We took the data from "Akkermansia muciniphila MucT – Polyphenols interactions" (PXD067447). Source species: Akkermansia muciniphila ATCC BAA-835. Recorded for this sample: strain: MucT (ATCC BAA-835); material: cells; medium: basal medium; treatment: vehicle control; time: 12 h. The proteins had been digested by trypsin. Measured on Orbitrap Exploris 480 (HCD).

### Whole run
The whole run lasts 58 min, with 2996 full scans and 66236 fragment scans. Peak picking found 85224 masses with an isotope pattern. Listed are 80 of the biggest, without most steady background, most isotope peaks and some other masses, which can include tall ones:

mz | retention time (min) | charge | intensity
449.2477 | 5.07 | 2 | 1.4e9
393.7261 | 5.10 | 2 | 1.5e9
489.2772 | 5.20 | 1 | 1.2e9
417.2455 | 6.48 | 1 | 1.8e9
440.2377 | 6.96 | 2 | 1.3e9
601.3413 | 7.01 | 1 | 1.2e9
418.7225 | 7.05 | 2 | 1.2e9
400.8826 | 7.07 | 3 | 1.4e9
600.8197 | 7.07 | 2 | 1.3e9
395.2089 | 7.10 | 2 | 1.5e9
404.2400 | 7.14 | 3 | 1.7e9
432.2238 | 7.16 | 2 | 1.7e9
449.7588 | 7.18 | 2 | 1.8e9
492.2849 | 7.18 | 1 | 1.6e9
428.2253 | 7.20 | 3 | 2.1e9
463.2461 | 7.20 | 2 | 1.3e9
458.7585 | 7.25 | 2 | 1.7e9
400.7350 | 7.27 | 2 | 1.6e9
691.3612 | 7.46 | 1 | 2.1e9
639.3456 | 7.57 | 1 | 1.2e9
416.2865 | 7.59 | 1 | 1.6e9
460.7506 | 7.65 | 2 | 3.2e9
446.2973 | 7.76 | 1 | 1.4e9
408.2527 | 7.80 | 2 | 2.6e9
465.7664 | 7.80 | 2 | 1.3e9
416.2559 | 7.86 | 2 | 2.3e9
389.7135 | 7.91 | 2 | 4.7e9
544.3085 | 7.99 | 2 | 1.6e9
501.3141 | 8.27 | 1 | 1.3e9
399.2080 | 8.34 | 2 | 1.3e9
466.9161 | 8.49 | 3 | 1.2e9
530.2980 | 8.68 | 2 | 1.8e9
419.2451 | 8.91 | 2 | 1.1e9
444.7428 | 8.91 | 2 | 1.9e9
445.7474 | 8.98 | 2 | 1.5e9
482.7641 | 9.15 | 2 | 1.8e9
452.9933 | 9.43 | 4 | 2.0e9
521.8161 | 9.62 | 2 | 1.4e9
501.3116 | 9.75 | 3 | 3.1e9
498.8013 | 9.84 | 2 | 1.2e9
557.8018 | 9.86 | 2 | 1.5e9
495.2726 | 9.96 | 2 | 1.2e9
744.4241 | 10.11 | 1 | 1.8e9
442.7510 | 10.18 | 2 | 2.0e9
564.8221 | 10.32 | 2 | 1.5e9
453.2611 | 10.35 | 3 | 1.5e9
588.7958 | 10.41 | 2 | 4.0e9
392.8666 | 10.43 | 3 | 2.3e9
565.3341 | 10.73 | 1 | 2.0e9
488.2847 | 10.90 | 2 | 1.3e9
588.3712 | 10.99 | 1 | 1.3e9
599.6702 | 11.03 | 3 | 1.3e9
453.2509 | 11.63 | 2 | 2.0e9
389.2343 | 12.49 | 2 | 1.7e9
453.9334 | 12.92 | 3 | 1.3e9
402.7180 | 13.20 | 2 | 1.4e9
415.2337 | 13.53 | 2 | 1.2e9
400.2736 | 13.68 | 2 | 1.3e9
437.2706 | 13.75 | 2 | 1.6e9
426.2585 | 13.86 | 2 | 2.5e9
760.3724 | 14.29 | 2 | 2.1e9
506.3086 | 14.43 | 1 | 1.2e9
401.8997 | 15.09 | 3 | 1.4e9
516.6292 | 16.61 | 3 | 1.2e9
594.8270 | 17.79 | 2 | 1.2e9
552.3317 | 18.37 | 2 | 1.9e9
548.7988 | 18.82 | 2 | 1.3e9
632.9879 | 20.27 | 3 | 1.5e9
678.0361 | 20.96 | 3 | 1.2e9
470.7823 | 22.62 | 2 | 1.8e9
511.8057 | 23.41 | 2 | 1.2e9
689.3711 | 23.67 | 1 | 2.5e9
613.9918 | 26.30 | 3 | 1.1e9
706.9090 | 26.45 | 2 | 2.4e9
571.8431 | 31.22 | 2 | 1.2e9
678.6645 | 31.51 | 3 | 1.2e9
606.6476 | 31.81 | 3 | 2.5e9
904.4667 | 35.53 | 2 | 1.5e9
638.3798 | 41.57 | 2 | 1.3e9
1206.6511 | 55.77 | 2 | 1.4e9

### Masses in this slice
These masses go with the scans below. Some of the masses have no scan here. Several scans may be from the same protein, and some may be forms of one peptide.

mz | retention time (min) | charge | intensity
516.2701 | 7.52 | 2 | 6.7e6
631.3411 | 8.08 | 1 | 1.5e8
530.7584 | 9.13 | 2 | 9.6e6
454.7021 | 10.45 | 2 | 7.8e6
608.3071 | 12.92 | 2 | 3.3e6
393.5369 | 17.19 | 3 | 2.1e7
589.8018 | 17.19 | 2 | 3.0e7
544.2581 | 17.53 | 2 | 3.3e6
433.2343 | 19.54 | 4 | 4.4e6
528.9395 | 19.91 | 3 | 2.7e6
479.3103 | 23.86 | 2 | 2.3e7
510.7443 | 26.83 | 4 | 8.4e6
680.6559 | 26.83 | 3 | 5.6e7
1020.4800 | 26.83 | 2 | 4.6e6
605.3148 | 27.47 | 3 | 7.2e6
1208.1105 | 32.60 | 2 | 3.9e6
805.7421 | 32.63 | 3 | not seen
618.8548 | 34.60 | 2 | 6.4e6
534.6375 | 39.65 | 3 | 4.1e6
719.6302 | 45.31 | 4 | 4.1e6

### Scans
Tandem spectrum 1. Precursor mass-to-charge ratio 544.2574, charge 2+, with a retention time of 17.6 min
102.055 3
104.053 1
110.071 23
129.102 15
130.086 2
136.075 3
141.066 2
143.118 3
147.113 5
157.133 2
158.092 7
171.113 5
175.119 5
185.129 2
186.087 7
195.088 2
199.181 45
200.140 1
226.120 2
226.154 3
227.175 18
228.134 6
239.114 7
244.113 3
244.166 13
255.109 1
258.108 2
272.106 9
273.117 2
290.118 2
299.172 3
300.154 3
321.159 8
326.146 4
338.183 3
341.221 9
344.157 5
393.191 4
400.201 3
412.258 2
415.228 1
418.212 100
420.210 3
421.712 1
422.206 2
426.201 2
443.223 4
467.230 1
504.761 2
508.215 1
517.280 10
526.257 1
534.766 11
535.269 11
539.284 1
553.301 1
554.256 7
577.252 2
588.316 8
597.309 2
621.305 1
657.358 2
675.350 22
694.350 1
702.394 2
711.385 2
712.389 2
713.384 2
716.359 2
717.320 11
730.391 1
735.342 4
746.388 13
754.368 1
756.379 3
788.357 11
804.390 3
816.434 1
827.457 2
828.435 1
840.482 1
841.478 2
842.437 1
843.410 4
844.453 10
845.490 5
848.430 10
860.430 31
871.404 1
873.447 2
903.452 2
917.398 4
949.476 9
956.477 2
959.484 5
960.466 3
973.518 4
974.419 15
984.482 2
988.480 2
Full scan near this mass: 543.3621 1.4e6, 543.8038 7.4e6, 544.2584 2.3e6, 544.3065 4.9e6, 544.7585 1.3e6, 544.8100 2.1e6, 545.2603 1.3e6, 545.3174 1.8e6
First choice: LGEAYSEYR
Match confidence: 90%
Fragment ions: 102.06: E immonium | 136.08: Y immonium | 143.12: a2 | 158.09: y1-NH3 | 171.11: b2 | 175.12: y1 | 300.15: b3 | 321.16: y2-NH3 | 338.18: y2 | 554.26: y4 | 717.32: y5 | 788.36: y6 | 917.40: y7 | 974.42: y8

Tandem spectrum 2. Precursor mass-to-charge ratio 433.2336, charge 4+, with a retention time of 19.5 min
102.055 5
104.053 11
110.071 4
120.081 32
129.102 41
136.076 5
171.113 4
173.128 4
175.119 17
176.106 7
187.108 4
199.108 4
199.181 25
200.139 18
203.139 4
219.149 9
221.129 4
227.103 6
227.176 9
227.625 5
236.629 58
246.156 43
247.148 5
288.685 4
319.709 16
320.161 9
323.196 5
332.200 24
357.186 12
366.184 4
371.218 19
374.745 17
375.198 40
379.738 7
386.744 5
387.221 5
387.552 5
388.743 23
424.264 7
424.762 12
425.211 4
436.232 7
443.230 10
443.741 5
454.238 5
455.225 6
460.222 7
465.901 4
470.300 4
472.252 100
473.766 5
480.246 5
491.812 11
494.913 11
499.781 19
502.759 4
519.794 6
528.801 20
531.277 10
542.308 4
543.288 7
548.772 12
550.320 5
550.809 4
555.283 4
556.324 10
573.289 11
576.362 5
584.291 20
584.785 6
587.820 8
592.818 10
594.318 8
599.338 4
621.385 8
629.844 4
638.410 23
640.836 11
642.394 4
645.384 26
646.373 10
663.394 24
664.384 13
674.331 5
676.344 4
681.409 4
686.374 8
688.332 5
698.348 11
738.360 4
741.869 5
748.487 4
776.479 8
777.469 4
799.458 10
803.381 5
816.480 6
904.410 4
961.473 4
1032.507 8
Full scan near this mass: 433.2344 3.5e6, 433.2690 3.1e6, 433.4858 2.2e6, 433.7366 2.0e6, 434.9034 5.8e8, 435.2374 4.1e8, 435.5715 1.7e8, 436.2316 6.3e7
First choice: LLKDESLKEMAPEAR
Match confidence: 99%
Fragment ions: 102.06: E immonium | 104.05: M immonium | 175.12: y1 | 199.18: a2 | 227.18: b2 | 227.63: y4-H2O++ | 236.63: y4++ | 246.16: y2 | 357.19: y3-H2O | 375.20: y3 | 454.24: y4-H2O | 455.23: y4-NH3 | 460.22: internal KEMA | 470.30: b4 | 472.25: y4 | 519.79: b9-H2O++ | 528.80: b9++ | 543.29: y5 | 594.32: b10++ | 599.34: b5 | 629.84: b11++ | 674.33: y6 | 686.37: b6 | 688.33: y12++ | 799.46: b7 | 803.38: y7

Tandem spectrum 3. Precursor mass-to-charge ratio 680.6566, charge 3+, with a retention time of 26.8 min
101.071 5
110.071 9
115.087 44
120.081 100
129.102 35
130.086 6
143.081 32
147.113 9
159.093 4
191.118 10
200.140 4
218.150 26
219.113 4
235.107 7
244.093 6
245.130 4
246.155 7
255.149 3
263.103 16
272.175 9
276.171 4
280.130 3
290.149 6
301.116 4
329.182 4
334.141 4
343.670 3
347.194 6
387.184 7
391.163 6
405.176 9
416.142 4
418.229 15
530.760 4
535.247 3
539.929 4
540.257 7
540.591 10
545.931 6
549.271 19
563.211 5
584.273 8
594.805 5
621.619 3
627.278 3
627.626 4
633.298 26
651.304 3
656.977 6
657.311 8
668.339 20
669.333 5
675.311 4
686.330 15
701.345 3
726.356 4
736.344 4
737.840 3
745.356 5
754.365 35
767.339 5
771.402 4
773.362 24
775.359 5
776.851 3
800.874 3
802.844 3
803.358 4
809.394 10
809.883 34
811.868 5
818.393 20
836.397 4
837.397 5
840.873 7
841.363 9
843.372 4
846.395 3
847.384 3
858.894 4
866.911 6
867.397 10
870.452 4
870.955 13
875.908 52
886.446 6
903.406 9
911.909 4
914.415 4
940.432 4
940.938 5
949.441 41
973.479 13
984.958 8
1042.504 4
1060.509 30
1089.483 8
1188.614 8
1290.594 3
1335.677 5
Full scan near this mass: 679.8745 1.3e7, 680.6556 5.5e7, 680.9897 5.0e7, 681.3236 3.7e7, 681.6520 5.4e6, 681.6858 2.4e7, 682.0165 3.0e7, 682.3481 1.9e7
First choice: AAFDQGDFKSSISHMAEAK
Match confidence: 99%
Fragment ions: 101.07: Q immonium | 110.07: H immonium | 115.09: a2 | 120.08: F immonium | 129.10: y1-H2O | 130.09: y1-NH3 | 143.08: b2 | 147.11: y1 | 191.12: internal AF-CO | 200.14: y2-H2O | 218.15: y2 | 219.11: internal AF | 235.11: internal FD-CO | 244.09: internal DQ | 263.10: internal FD | 276.17: internal FK | 290.15: b3 | 301.12: internal DQG | 329.18: y3-H2O | 334.14: internal AFD | 343.67: y6++ | 347.19: y3 | 387.18: y7++ | 391.16: internal FDQ | 405.18: b4 | 416.14: internal DQGD | 418.23: y4 | 530.76: y10++ | 549.27: y5 | 584.27: y16+++ | 594.81: y11++ | 633.30: y17+++ | 656.98: y18+++ | 657.31: y18+++ iso1 | 668.34: y12++ | 686.33: y6 | 737.84: b14-NH3++ | 745.36: y14-H2O++ | 754.37: y14++ | 773.36: y7 | 803.36: b15-NH3++ | 809.39: y15-H2O++ | 809.88: y15-NH3++ | 811.87: b15++ | 818.39: y15++ | 847.38: b16++ | 867.40: y16-NH3++ | 875.91: y16++ | 886.45: y8 | 911.91: b17++ | 940.43: y17-H2O++ | 940.94: y17-H2O++ iso1 | 949.44: y17++ | 973.48: y9 | 984.96: y18++ | 1042.50: y10-H2O | 1060.51: y10 | 1188.61: y11 | 1335.68: y12

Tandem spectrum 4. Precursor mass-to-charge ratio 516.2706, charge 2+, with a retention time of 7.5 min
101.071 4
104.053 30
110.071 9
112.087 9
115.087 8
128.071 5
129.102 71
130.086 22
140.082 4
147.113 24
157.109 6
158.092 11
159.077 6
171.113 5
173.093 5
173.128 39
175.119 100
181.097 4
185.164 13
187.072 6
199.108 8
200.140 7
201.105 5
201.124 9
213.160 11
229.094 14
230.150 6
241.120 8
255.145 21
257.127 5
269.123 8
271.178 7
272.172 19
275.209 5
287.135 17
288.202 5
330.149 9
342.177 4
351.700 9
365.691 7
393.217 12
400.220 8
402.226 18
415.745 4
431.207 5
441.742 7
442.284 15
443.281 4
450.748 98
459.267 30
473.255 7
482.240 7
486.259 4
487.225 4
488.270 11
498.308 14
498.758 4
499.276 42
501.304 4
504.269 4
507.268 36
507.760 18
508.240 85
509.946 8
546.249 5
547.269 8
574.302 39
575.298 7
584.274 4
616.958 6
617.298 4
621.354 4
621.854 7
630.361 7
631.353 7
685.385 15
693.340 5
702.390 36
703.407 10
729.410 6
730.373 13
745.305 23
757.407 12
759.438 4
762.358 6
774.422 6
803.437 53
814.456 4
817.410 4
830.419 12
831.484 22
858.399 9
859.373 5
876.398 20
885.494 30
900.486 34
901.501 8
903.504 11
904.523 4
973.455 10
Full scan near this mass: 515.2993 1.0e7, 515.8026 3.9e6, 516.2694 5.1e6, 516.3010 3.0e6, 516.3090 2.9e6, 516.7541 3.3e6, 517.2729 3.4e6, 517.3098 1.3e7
First choice: MPTKDGQVR
Match confidence: 99%
Fragment ions: 101.07: Q immonium | 104.05: M immonium | 112.09: R-NH3 immonium | 157.11: y1-H2O | 158.09: y1-NH3 | 175.12: y1 | 201.11: a2 | 287.14: b5++ | 330.15: b3 | 351.70: y6++ | 393.22: y7-H2O++ | 402.23: y7++ | 441.74: y8-H2O++ | 450.75: y8++ | 459.27: y4 | 507.27: precursor-H2O++ | 507.76: precursor-NH3++ | 574.30: y5 | 702.39: y6 | 803.44: y7 | 900.49: y8

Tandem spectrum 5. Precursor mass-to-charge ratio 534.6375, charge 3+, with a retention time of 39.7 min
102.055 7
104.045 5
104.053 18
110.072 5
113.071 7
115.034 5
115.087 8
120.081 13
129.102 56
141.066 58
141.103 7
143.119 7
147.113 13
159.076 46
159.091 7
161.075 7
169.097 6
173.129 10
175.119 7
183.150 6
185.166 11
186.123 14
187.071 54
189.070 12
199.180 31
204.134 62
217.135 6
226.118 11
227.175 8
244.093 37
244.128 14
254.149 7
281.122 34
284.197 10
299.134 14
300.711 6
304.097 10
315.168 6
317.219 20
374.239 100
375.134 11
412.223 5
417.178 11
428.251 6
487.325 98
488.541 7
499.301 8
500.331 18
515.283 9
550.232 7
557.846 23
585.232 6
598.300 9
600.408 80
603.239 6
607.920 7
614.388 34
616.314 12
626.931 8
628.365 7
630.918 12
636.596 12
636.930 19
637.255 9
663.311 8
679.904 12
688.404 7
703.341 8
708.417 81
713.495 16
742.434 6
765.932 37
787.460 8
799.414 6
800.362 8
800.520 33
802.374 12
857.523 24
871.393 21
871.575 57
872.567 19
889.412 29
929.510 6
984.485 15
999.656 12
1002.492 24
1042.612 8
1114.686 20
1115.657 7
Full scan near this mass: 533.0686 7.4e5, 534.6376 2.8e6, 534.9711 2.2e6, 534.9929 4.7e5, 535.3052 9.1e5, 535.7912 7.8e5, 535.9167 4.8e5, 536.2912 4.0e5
First choice: ADGMLDKASILLGLGK
Match confidence: 99%
Fragment ions: 104.05: M immonium | 129.10: y1-H2O | 147.11: y1 | 159.08: a2 | 161.08: internal GM-CO | 186.12: y2-H2O | 187.07: b2 | 189.07: internal GM | 199.18: internal IL-CO | 204.13: y2 | 227.18: internal IL | 244.09: b3 | 244.13: internal DK | 284.20: internal LLG | 300.71: y6++ | 304.10: internal DGM | 315.17: internal DKA | 317.22: y3 | 374.24: y4 | 375.13: b4 | 417.18: internal DGML | 428.25: internal LDKA | 487.33: y5 | 500.33: y10++ | 557.85: y11++ | 585.23: b6-H2O | 600.41: y6 | 603.24: b6 | 614.39: y12++ | 679.90: y13++ | 708.42: y14++ | 713.50: y7 | 765.93: y15++ | 800.52: y8 | 802.37: b8 | 871.39: b9-H2O | 889.41: b9 | 984.49: b10-H2O | 999.66: y10 | 1002.49: b10 | 1114.69: y11

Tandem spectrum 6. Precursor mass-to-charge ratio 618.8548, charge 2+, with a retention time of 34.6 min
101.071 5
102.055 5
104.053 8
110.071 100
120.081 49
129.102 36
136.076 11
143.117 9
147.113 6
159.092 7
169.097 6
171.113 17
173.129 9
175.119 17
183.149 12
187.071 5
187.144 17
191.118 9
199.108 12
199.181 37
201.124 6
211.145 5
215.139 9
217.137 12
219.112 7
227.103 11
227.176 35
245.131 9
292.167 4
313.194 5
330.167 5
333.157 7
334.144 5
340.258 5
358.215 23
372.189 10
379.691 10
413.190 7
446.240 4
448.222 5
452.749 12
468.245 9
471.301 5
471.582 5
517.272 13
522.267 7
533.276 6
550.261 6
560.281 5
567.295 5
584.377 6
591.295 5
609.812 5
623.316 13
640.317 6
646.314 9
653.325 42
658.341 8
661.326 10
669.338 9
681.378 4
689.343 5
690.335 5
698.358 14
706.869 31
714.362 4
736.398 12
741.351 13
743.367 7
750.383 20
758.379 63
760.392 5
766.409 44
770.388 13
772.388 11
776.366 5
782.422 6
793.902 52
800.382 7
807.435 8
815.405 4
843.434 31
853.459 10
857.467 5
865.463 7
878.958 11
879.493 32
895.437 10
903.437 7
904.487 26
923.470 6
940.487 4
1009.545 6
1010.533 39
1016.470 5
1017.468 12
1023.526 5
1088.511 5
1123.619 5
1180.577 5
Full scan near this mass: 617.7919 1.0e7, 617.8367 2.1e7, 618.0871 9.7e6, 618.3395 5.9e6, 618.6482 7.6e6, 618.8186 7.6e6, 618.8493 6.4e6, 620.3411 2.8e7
First choice: LLMLLGQSAYK
Match confidence: 99%
Fragment ions: 101.07: Q immonium | 104.05: M immonium | 129.10: y1-H2O | 136.08: Y immonium | 147.11: y1 | 199.18: a2 | 227.18: b2 | 292.17: y2-H2O | 358.22: b3 | 468.25: y4 | 471.30: b4 | 653.33: y6 | 766.41: y7 | 879.49: y8 | 1010.53: y9 | 1123.62: y10
Likely also present: FANMTFEAFR, charge 2, m/z 617.29; its peaks: 175.12: y1 | 219.11: b2 | 333.16: b3 | 522.27: y4 | 669.34: y5 | 770.39: y6

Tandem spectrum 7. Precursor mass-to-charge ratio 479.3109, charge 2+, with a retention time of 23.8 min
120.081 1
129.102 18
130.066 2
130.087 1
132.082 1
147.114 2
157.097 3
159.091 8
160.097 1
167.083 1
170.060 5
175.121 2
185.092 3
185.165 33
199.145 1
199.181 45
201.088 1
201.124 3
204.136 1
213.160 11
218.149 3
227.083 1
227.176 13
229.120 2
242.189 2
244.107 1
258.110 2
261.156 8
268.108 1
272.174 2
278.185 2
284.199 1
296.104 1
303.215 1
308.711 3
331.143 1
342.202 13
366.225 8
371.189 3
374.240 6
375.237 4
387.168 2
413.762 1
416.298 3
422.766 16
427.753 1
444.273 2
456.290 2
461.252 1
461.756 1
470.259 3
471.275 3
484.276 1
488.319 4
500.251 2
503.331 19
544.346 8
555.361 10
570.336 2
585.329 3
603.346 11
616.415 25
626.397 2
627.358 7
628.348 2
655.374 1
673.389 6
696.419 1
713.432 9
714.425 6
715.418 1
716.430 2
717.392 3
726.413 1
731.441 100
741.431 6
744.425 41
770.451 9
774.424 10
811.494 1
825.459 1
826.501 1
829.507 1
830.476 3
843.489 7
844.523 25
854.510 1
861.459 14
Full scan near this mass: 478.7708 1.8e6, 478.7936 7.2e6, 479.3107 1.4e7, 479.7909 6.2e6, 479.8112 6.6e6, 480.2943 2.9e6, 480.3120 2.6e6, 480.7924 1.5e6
First choice: LLDLSLRK
Match confidence: 99%
Fragment ions: 129.10: y1-H2O | 130.09: y1-NH3 | 147.11: y1 | 199.18: a2 | 201.12: internal LS | 227.18: b2 | 229.12: internal LD | 303.22: y2 | 308.71: y5++ | 342.20: b3 | 366.23: y6++ | 413.76: y7-H2O++ | 416.30: y3 | 422.77: y7++ | 503.33: y4 | 616.42: y5 | 713.43: y6-H2O | 731.44: y6 | 844.52: y7
Likely also present: WGSAPALVR, charge 2, m/z 478.77; its peaks: 175.12: y1 | 244.11: b2 | 331.14: b3 | 555.36: y5 | 626.40: y6 | 770.45: y8

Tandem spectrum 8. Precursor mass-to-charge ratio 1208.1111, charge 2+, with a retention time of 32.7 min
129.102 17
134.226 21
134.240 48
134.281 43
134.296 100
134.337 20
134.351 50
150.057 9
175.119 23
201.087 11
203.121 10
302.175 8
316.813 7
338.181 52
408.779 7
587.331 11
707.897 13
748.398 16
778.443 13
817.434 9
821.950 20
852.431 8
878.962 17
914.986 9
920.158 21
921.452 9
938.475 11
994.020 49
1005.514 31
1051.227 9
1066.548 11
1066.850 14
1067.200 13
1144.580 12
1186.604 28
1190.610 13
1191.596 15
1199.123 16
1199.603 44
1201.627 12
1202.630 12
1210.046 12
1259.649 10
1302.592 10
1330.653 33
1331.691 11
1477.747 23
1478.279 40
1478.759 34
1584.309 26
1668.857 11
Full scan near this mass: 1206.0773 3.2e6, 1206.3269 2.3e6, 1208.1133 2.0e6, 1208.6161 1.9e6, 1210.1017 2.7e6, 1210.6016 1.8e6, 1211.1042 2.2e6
First choice: YLEFTQRFPQSAQAPLAEYR
Match confidence: 90%
Fragment ions: 175.12: y1 | 338.18: y2 | 748.40: y6 | 817.43: y14++ | 921.45: b7-NH3 | 938.48: b7 | 1005.51: y17++ | 1199.60: precursor-NH3++ | 1477.75: y13 | 1478.76: y13 iso1

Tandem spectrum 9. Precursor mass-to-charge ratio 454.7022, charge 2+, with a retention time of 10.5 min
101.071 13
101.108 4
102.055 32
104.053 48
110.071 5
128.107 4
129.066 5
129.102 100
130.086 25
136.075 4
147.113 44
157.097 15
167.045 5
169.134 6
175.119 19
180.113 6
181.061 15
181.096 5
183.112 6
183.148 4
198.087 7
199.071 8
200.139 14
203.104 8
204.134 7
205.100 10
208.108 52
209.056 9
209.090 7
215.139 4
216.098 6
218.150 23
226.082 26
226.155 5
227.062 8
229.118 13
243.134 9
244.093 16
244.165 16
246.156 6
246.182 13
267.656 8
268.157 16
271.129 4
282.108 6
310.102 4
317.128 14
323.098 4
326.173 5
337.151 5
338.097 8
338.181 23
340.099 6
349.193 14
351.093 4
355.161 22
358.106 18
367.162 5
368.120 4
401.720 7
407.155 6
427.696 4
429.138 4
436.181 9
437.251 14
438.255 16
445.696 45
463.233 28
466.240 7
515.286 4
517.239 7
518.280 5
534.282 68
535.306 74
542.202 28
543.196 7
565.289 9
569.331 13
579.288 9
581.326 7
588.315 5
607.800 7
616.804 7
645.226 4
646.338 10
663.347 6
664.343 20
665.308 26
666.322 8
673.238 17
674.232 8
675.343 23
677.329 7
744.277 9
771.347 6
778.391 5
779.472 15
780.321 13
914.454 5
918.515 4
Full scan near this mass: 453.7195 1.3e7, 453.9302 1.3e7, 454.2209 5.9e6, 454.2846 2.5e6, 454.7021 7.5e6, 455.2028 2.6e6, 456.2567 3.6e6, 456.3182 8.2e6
First choice: QDMANMAK
Match confidence: 99%
Fragment ions: 101.07: a1 | 101.11: K immonium | 104.05: M immonium | 129.10: y1-H2O | 130.09: y1-NH3 | 147.11: y1 | 200.14: y2-H2O | 216.10: a2 | 218.15: y2 | 226.08: b2-H2O | 244.09: b2 | 317.13: internal MAN | 349.19: y3 | 358.11: b3-NH3 | 445.70: precursor-H2O++ | 463.23: y4 | 517.24: y5-NH3 | 542.20: b5-H2O | 665.31: y6 | 673.24: b6-H2O | 674.23: b6-NH3 | 744.28: b7-H2O

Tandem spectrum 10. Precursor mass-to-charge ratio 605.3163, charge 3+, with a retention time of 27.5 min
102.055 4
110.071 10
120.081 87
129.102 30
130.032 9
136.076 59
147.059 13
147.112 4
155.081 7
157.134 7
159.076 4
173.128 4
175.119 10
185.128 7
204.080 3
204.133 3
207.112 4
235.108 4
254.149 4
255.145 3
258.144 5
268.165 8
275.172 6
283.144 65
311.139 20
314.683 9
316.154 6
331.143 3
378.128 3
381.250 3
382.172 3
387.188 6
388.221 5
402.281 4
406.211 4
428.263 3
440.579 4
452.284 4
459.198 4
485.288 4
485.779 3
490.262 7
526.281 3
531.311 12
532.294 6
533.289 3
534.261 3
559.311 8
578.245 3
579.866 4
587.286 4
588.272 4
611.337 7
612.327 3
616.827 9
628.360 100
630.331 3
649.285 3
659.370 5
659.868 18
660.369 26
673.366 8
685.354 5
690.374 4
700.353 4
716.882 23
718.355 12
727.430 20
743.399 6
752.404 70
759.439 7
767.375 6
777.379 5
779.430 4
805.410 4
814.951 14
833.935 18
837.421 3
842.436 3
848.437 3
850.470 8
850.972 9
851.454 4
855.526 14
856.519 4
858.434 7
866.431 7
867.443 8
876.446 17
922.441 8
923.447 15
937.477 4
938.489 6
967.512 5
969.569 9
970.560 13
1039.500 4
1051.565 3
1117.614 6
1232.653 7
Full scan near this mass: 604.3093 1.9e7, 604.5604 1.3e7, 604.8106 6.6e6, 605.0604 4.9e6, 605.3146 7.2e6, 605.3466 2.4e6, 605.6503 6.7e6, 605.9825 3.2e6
First choice: FYASIDFDKVPPKMR
Match confidence: 99%
Fragment ions: 120.08: F immonium | 136.08: Y immonium | 159.08: internal AS | 175.12: y1 | 207.11: internal YA-CO | 235.11: internal YA | 283.14: a2 | 311.14: b2 | 314.68: y5++ | 378.13: internal DFD | 382.17: b3 | 387.19: internal ASID | 428.26: y7++ | 485.78: y8++ | 490.26: internal FDKV | 531.31: y4 | 559.31: y9++ | 611.34: y5-NH3 | 616.83: y10++ | 628.36: y5 | 673.37: y11++ | 716.88: y12++ | 727.43: y6 | 743.40: y13-H2O++ | 752.40: y13++ | 833.94: y14++ | 855.53: y7 | 970.56: y8 | 1117.61: y9 | 1232.65: y10

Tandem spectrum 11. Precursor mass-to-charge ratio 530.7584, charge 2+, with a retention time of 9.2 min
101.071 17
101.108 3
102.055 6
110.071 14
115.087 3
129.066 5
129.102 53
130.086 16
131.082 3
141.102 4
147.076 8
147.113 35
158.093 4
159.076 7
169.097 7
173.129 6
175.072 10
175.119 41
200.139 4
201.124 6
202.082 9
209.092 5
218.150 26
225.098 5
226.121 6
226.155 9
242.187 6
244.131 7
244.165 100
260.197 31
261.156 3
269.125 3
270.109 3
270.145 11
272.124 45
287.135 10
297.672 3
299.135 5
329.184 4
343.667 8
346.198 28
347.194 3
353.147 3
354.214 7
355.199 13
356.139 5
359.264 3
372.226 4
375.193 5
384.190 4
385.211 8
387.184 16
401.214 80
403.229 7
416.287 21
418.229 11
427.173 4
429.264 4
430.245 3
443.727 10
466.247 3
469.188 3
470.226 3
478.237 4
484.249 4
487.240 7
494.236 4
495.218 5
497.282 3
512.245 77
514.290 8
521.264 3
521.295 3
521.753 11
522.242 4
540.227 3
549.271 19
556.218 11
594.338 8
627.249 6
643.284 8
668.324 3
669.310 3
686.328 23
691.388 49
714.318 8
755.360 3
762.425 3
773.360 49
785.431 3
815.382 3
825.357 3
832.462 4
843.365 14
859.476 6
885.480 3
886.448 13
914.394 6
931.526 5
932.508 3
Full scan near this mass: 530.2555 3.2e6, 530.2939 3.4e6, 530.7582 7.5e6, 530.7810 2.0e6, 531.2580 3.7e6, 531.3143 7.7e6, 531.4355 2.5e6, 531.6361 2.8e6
Compared with scan 3, the neutral mass is about 979.45 Da lighter. The peaks in common include that scan's y3, y4, y5, y6, y6++, y7, y7++ and y8.
First choice: SSISHMAEAK
Match confidence: 99%
Fragment ions: 101.11: K immonium | 102.06: E immonium | 110.07: H immonium | 129.10: y1-H2O | 130.09: y1-NH3 | 147.08: a2 | 147.11: y1 | 175.07: b2 | 200.14: y2-H2O | 201.12: y2-NH3 | 218.15: y2 | 270.15: b3-H2O | 272.12: internal AEA | 329.18: y3-H2O | 343.67: y6++ | 347.19: y3 | 356.14: internal SHM | 375.19: b4 | 387.18: y7++ | 418.23: y4 | 427.17: internal SHMA | 443.73: y8++ | 469.19: internal HMAE | 478.24: y9-H2O++ | 484.25: a5 | 487.24: y9++ | 494.24: b5-H2O | 512.25: b5 | 521.75: precursor-H2O++ | 522.24: precursor-NH3++ | 549.27: y5 | 643.28: b6 | 668.32: y6-H2O | 669.31: y6-NH3 | 686.33: y6 | 714.32: b7 | 755.36: y7-H2O | 773.36: y7 | 825.36: b8-H2O | 843.37: b8 | 886.45: y8 | 914.39: b9
Likely also present: SNPAPPPQPR, charge 2, m/z 530.78; its peaks: 175.12: y1 | 202.08: b2 | 299.14: b3 | 497.28: y4 | 594.34: y5 | 691.39: y6 | 762.43: y7 | 859.48: y8

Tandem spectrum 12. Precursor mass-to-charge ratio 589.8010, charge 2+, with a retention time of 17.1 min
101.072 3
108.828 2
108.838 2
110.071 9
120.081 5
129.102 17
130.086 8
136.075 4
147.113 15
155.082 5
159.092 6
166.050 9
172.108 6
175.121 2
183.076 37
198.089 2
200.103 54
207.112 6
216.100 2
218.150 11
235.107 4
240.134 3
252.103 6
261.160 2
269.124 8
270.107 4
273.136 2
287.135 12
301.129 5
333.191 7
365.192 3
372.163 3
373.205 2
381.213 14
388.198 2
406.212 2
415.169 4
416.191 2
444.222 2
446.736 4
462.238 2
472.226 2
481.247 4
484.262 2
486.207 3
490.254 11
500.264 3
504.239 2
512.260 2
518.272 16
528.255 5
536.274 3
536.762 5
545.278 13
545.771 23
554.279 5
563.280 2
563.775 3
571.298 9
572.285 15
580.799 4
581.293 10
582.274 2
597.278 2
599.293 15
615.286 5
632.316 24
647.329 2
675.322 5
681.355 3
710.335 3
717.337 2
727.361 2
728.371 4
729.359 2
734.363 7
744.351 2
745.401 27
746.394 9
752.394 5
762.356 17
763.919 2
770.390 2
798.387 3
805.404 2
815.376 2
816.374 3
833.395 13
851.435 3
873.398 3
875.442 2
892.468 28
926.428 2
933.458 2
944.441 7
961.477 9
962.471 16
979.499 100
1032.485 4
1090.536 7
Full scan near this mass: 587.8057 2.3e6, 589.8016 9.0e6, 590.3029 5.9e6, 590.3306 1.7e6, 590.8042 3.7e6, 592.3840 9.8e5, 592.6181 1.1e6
First choice: AQSFLNHYAK
Match confidence: 99%
Fragment ions: 101.07: Q immonium | 110.07: H immonium | 120.08: F immonium | 129.10: y1-H2O | 130.09: y1-NH3 | 136.08: Y immonium | 147.11: y1 | 172.11: a2 | 183.08: b2-NH3 | 200.10: b2 | 207.11: internal SF-CO | 218.15: y2 | 235.11: internal SF | 261.16: internal FL | 269.12: b3-H2O | 270.11: b3-NH3 | 273.14: internal HY-CO | 287.14: b3 | 301.13: internal HY | 365.19: internal LNH | 373.21: y6++ | 381.21: y3 | 415.17: internal NHY | 416.19: b4-H2O | 446.74: y7++ | 462.24: internal SFLN | 472.23: b8-H2O++ | 481.25: y8-H2O++ | 486.21: internal NHYA | 490.25: y8++ | 500.26: y4-H2O | 512.26: internal FLNH | 518.27: y4 | 528.26: internal LNHY | 545.28: y9-H2O++ | 545.77: y9-NH3++ | 554.28: y9++ | 580.80: precursor-H2O++ | 581.29: precursor-NH3++ | 615.29: y5-NH3 | 632.32: y5 | 728.37: y6-NH3 | 745.40: y6 | 770.39: a7 | 798.39: b7 | 875.44: y7-NH3 | 892.47: y7 | 962.47: y8-NH3 | 979.50: y8 | 1032.49: b9 | 1090.54: y9-NH3

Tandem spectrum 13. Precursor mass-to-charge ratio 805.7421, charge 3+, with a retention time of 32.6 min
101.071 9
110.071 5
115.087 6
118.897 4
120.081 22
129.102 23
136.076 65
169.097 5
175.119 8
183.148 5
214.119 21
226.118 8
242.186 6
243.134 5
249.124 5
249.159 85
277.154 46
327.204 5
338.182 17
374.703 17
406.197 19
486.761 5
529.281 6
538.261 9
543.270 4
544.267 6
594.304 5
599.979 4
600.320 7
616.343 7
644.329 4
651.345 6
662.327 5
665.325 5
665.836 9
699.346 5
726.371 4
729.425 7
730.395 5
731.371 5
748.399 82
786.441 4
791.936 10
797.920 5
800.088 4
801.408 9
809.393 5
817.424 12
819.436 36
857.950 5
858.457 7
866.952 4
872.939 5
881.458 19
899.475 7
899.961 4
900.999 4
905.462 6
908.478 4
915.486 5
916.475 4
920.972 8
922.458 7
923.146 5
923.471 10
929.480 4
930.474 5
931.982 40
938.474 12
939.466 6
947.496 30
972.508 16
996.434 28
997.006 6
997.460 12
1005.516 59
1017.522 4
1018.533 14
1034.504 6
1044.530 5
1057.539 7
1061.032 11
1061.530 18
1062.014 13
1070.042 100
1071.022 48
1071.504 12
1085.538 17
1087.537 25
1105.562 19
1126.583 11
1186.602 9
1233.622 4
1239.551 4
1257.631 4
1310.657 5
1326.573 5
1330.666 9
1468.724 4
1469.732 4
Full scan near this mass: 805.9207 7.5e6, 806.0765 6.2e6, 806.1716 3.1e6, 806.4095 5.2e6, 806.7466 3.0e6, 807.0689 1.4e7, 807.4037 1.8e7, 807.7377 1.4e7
Same neutral mass as scan 8, in a different charge state and at about the same time. Shared peaks include scan 8's b7, y1, y2, y6, y14++ and y17++.
First choice: YLEFTQRFPQSAQAPLAEYR
Match confidence: 99%
Fragment ions: 101.07: Q immonium | 120.08: F immonium | 136.08: Y immonium | 169.10: internal AP | 175.12: y1 | 226.12: internal PQ | 243.13: internal LE | 249.12: internal FT | 249.16: a2 | 277.15: b2 | 338.18: y2 | 374.70: y6++ | 406.20: b3 | 538.26: y4 | 543.27: b8++ | 651.35: y5 | 665.84: y12++ | 699.35: b11++ | 730.40: y6-H2O | 731.37: y6-NH3 | 748.40: y6 | 817.42: y14++ | 819.44: y7 | 872.94: y15-NH3++ | 881.46: y15++ | 923.47: y16-NH3++ | 929.48: y8-H2O | 930.47: y8-NH3 | 931.98: y16++ | 938.47: b7 | 947.50: y8 | 997.01: y17-NH3++ | 1005.52: y17++ | 1018.53: y9 | 1061.03: y18-H2O++ | 1061.53: y18-NH3++ | 1070.04: y18++ | 1085.54: b8 | 1105.56: y10 | 1126.58: y19++ | 1233.62: y11 | 1310.66: b10 | 1330.67: y12 | 1468.72: b12 | 1469.73: b12 iso1
Likely also present: VNLKPTEFDKDSINITFAVDGGELSRPEK, charge 4, m/z 805.67; its peaks: 214.12: b2 | 327.20: b3 | 616.34: y5 | 729.43: y6 | 915.49: y8 | 972.51: y9 | 1044.53: b9 | 1087.54: y10 | 1186.60: y11

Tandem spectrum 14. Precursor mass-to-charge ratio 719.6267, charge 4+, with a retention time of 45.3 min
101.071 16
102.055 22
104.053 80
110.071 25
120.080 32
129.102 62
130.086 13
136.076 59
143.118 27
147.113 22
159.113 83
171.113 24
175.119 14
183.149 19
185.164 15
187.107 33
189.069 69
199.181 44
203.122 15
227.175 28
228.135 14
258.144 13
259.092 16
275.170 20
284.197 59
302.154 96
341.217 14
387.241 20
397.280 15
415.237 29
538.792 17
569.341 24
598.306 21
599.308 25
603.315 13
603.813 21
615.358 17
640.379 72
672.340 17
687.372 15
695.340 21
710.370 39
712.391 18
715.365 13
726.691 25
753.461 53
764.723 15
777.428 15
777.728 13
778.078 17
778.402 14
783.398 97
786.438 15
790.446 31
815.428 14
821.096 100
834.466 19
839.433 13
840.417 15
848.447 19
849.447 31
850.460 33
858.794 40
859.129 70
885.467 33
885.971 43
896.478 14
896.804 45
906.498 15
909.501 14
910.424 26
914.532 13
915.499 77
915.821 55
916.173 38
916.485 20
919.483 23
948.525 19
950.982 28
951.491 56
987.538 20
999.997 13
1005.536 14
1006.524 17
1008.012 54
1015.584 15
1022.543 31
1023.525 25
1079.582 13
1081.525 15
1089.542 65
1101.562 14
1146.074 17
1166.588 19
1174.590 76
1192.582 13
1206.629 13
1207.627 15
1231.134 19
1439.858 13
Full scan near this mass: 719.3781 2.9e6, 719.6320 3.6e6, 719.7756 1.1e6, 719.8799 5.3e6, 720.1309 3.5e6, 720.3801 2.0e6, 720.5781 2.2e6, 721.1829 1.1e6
First choice: MGLLLGLYNMGKYREILSQYEQQK
Match confidence: 99%
Fragment ions: 101.07: Q immonium | 102.06: E immonium | 104.05: M immonium | 129.10: y1-H2O | 130.09: y1-NH3 | 136.08: Y immonium | 147.11: y1 | 189.07: b2 | 258.14: y2-NH3 | 275.17: y2 | 284.20: internal GLL | 302.15: b3 | 387.24: a4 | 397.28: internal GLLL | 415.24: b4 | 672.34: y16+++ | 695.34: y5 | 715.37: precursor-NH3++++ | 726.69: y17+++ | 783.40: y19+++ | 821.10: y20+++ | 848.45: y13-NH3++ | 858.79: y21+++ | 859.13: y21+++ iso1 | 885.47: y14++ | 885.97: y14++ iso1 | 896.48: y22+++ | 910.42: y7 | 915.50: y23+++ | 950.98: y15++ | 951.49: y15++ iso1 | 1008.01: y16++ | 1023.53: y8 | 1089.54: y17++ | 1146.07: y18++ | 1174.59: y19++ | 1231.13: y20++

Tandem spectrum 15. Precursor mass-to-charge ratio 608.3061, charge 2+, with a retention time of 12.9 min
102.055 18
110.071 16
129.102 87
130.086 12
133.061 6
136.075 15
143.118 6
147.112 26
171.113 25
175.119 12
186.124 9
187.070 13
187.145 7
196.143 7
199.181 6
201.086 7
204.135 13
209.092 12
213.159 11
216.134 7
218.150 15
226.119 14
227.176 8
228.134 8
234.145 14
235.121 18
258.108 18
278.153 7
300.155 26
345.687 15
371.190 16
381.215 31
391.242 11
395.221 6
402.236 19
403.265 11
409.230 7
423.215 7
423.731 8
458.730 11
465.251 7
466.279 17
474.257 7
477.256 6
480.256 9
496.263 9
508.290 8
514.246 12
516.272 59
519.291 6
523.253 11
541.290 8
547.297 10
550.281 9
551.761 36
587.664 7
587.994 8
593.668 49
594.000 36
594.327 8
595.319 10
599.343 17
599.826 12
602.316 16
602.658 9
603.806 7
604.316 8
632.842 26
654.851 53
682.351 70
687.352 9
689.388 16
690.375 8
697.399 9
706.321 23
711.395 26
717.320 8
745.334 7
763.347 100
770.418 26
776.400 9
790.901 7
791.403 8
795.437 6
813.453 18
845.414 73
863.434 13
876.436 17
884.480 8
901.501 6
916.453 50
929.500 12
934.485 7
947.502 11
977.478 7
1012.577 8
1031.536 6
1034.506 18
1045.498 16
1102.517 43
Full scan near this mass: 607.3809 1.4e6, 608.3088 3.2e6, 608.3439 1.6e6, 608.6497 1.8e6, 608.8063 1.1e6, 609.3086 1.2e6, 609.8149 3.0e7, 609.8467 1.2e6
Relative to scan 1, this peptide measures about 128.10 Da heavier. Shared peaks include scan 1's b2 and b3. Shifted by that mass: scan 1's y2 to 466.28 (y3 here), y4 to 682.35 (y5 here), y5 to 845.41 (y6 here), y6 to 916.45 (y7 here), y7 to 1045.50 (y8 here).
First choice: LGEAYSEYRK
Match confidence: 99%
Fragment ions: 102.06: E immonium | 129.10: y1-H2O | 130.09: y1-NH3 | 136.08: Y immonium | 143.12: a2 | 147.11: y1 | 171.11: b2 | 258.11: internal GEA | 300.16: b3 | 371.19: b4 | 423.22: y6++ | 458.73: y7++ | 466.28: y3 | 514.25: y8-H2O++ | 523.25: y8++ | 551.76: y9++ | 595.32: y4 | 682.35: y5 | 845.41: y6 | 916.45: y7 | 1045.50: y8 | 1102.52: y9

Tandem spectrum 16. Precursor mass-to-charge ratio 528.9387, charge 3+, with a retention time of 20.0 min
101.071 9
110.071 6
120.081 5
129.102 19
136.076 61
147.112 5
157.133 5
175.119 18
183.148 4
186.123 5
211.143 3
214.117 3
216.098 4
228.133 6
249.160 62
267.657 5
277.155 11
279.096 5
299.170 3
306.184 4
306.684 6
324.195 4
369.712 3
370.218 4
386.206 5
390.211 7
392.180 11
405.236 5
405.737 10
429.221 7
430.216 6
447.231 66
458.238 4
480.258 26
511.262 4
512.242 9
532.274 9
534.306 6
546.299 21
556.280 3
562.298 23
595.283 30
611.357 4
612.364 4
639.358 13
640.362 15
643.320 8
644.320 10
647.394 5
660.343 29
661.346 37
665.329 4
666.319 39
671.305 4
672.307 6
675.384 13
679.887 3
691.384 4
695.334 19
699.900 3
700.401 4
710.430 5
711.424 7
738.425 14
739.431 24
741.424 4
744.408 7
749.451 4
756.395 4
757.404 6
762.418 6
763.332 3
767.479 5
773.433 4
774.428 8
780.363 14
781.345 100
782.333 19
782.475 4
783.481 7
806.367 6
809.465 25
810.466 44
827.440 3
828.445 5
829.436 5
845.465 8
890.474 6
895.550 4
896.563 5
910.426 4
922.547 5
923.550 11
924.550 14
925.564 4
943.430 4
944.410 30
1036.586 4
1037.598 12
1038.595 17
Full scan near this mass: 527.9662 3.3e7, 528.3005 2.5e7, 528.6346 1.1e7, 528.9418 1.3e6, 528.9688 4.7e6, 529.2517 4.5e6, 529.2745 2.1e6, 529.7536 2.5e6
Relative to scan 14, this peptide measures about 1290.68 Da lighter. Recurring here: that scan's y1, y5 and y7.
First choice: YREILSQYEQQK
Match confidence: 90%
Fragment ions: 101.07: Q immonium | 129.10: y1-H2O | 136.08: Y immonium | 147.11: y1 | 386.21: y3-NH3 | 532.27: y4 | 534.31: a4 | 562.30: b4 | 675.38: b5 | 695.33: y5 | 744.41: b6-H2O | 762.42: b6 | 806.37: y6-NH3 | 890.47: b7 | 910.43: y7
Likely also present: ANSRPIVALNVGSQR, charge 3, m/z 527.97; its peaks: 175.12: y1 | 390.21: y3 | 429.22: b4 | 447.23: y4 | 546.30: y5 | 639.36: b6 | 660.34: y6 | 738.43: b7 | 809.47: b8 | 922.55: b9 | 1036.59: b10

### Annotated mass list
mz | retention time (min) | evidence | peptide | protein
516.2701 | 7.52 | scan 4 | MPTKDGQVR | Tetratricopeptide TPR_2 repeat protein (B2URI0)
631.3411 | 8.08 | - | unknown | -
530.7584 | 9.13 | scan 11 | SSISHMAEAK | Tetratricopeptide TPR_2 repeat protein (B2URI0)
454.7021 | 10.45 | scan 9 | QDMANMAK | Tetratricopeptide TPR_2 repeat protein (B2URI0)
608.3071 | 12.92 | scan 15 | LGEAYSEYRK | Tetratricopeptide TPR_2 repeat protein (B2URI0)
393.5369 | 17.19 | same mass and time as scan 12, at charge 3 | AQSFLNHYAK | Tetratricopeptide TPR_2 repeat protein (B2URI0)
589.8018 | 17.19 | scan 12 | AQSFLNHYAK | Tetratricopeptide TPR_2 repeat protein (B2URI0)
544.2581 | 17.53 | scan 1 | LGEAYSEYR | Tetratricopeptide TPR_2 repeat protein (B2URI0)
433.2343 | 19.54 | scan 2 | LLKDESLKEMAPEAR | Tetratricopeptide TPR_2 repeat protein (B2URI0)
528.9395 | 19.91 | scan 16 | YREILSQYEQQK | Tetratricopeptide TPR_2 repeat protein (B2URI0)
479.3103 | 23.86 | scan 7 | LLDLSLRK | Tetratricopeptide TPR_2 repeat protein (B2URI0)
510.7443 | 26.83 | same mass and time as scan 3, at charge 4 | AAFDQGDFKSSISHMAEAK | Tetratricopeptide TPR_2 repeat protein (B2URI0)
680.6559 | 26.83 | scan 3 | AAFDQGDFKSSISHMAEAK | Tetratricopeptide TPR_2 repeat protein (B2URI0)
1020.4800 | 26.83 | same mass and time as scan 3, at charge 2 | AAFDQGDFKSSISHMAEAK | Tetratricopeptide TPR_2 repeat protein (B2URI0)
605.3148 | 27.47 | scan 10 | FYASIDFDKVPPKMR | Tetratricopeptide TPR_2 repeat protein (B2URI0)
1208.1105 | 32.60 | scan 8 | YLEFTQRFPQSAQAPLAEYR | Tetratricopeptide TPR_2 repeat protein (B2URI0)
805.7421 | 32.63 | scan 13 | YLEFTQRFPQSAQAPLAEYR | Tetratricopeptide TPR_2 repeat protein (B2URI0)
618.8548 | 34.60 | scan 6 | LLMLLGQSAYK | Tetratricopeptide TPR_2 repeat protein (B2URI0)
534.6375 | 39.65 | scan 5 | ADGMLDKASILLGLGK | Tetratricopeptide TPR_2 repeat protein (B2URI0)
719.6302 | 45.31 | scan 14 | MGLLLGLYNMGKYREILSQYEQQK | Tetratricopeptide TPR_2 repeat protein (B2URI0)

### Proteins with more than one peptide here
- Scans 1, 2, 3, 4, 5, 6, 7, 8, 9, 10, 11, 12, 13, 14, 15 and 16: 15 peptides of Tetratricopeptide TPR_2 repeat protein (Amuc_1240, B2URI0). These scans cover residues 54-81, 203-212, 251-289, 293-312, 359-368, 398-412, 501-508, 535-553 and 675-690 of its 795 residues.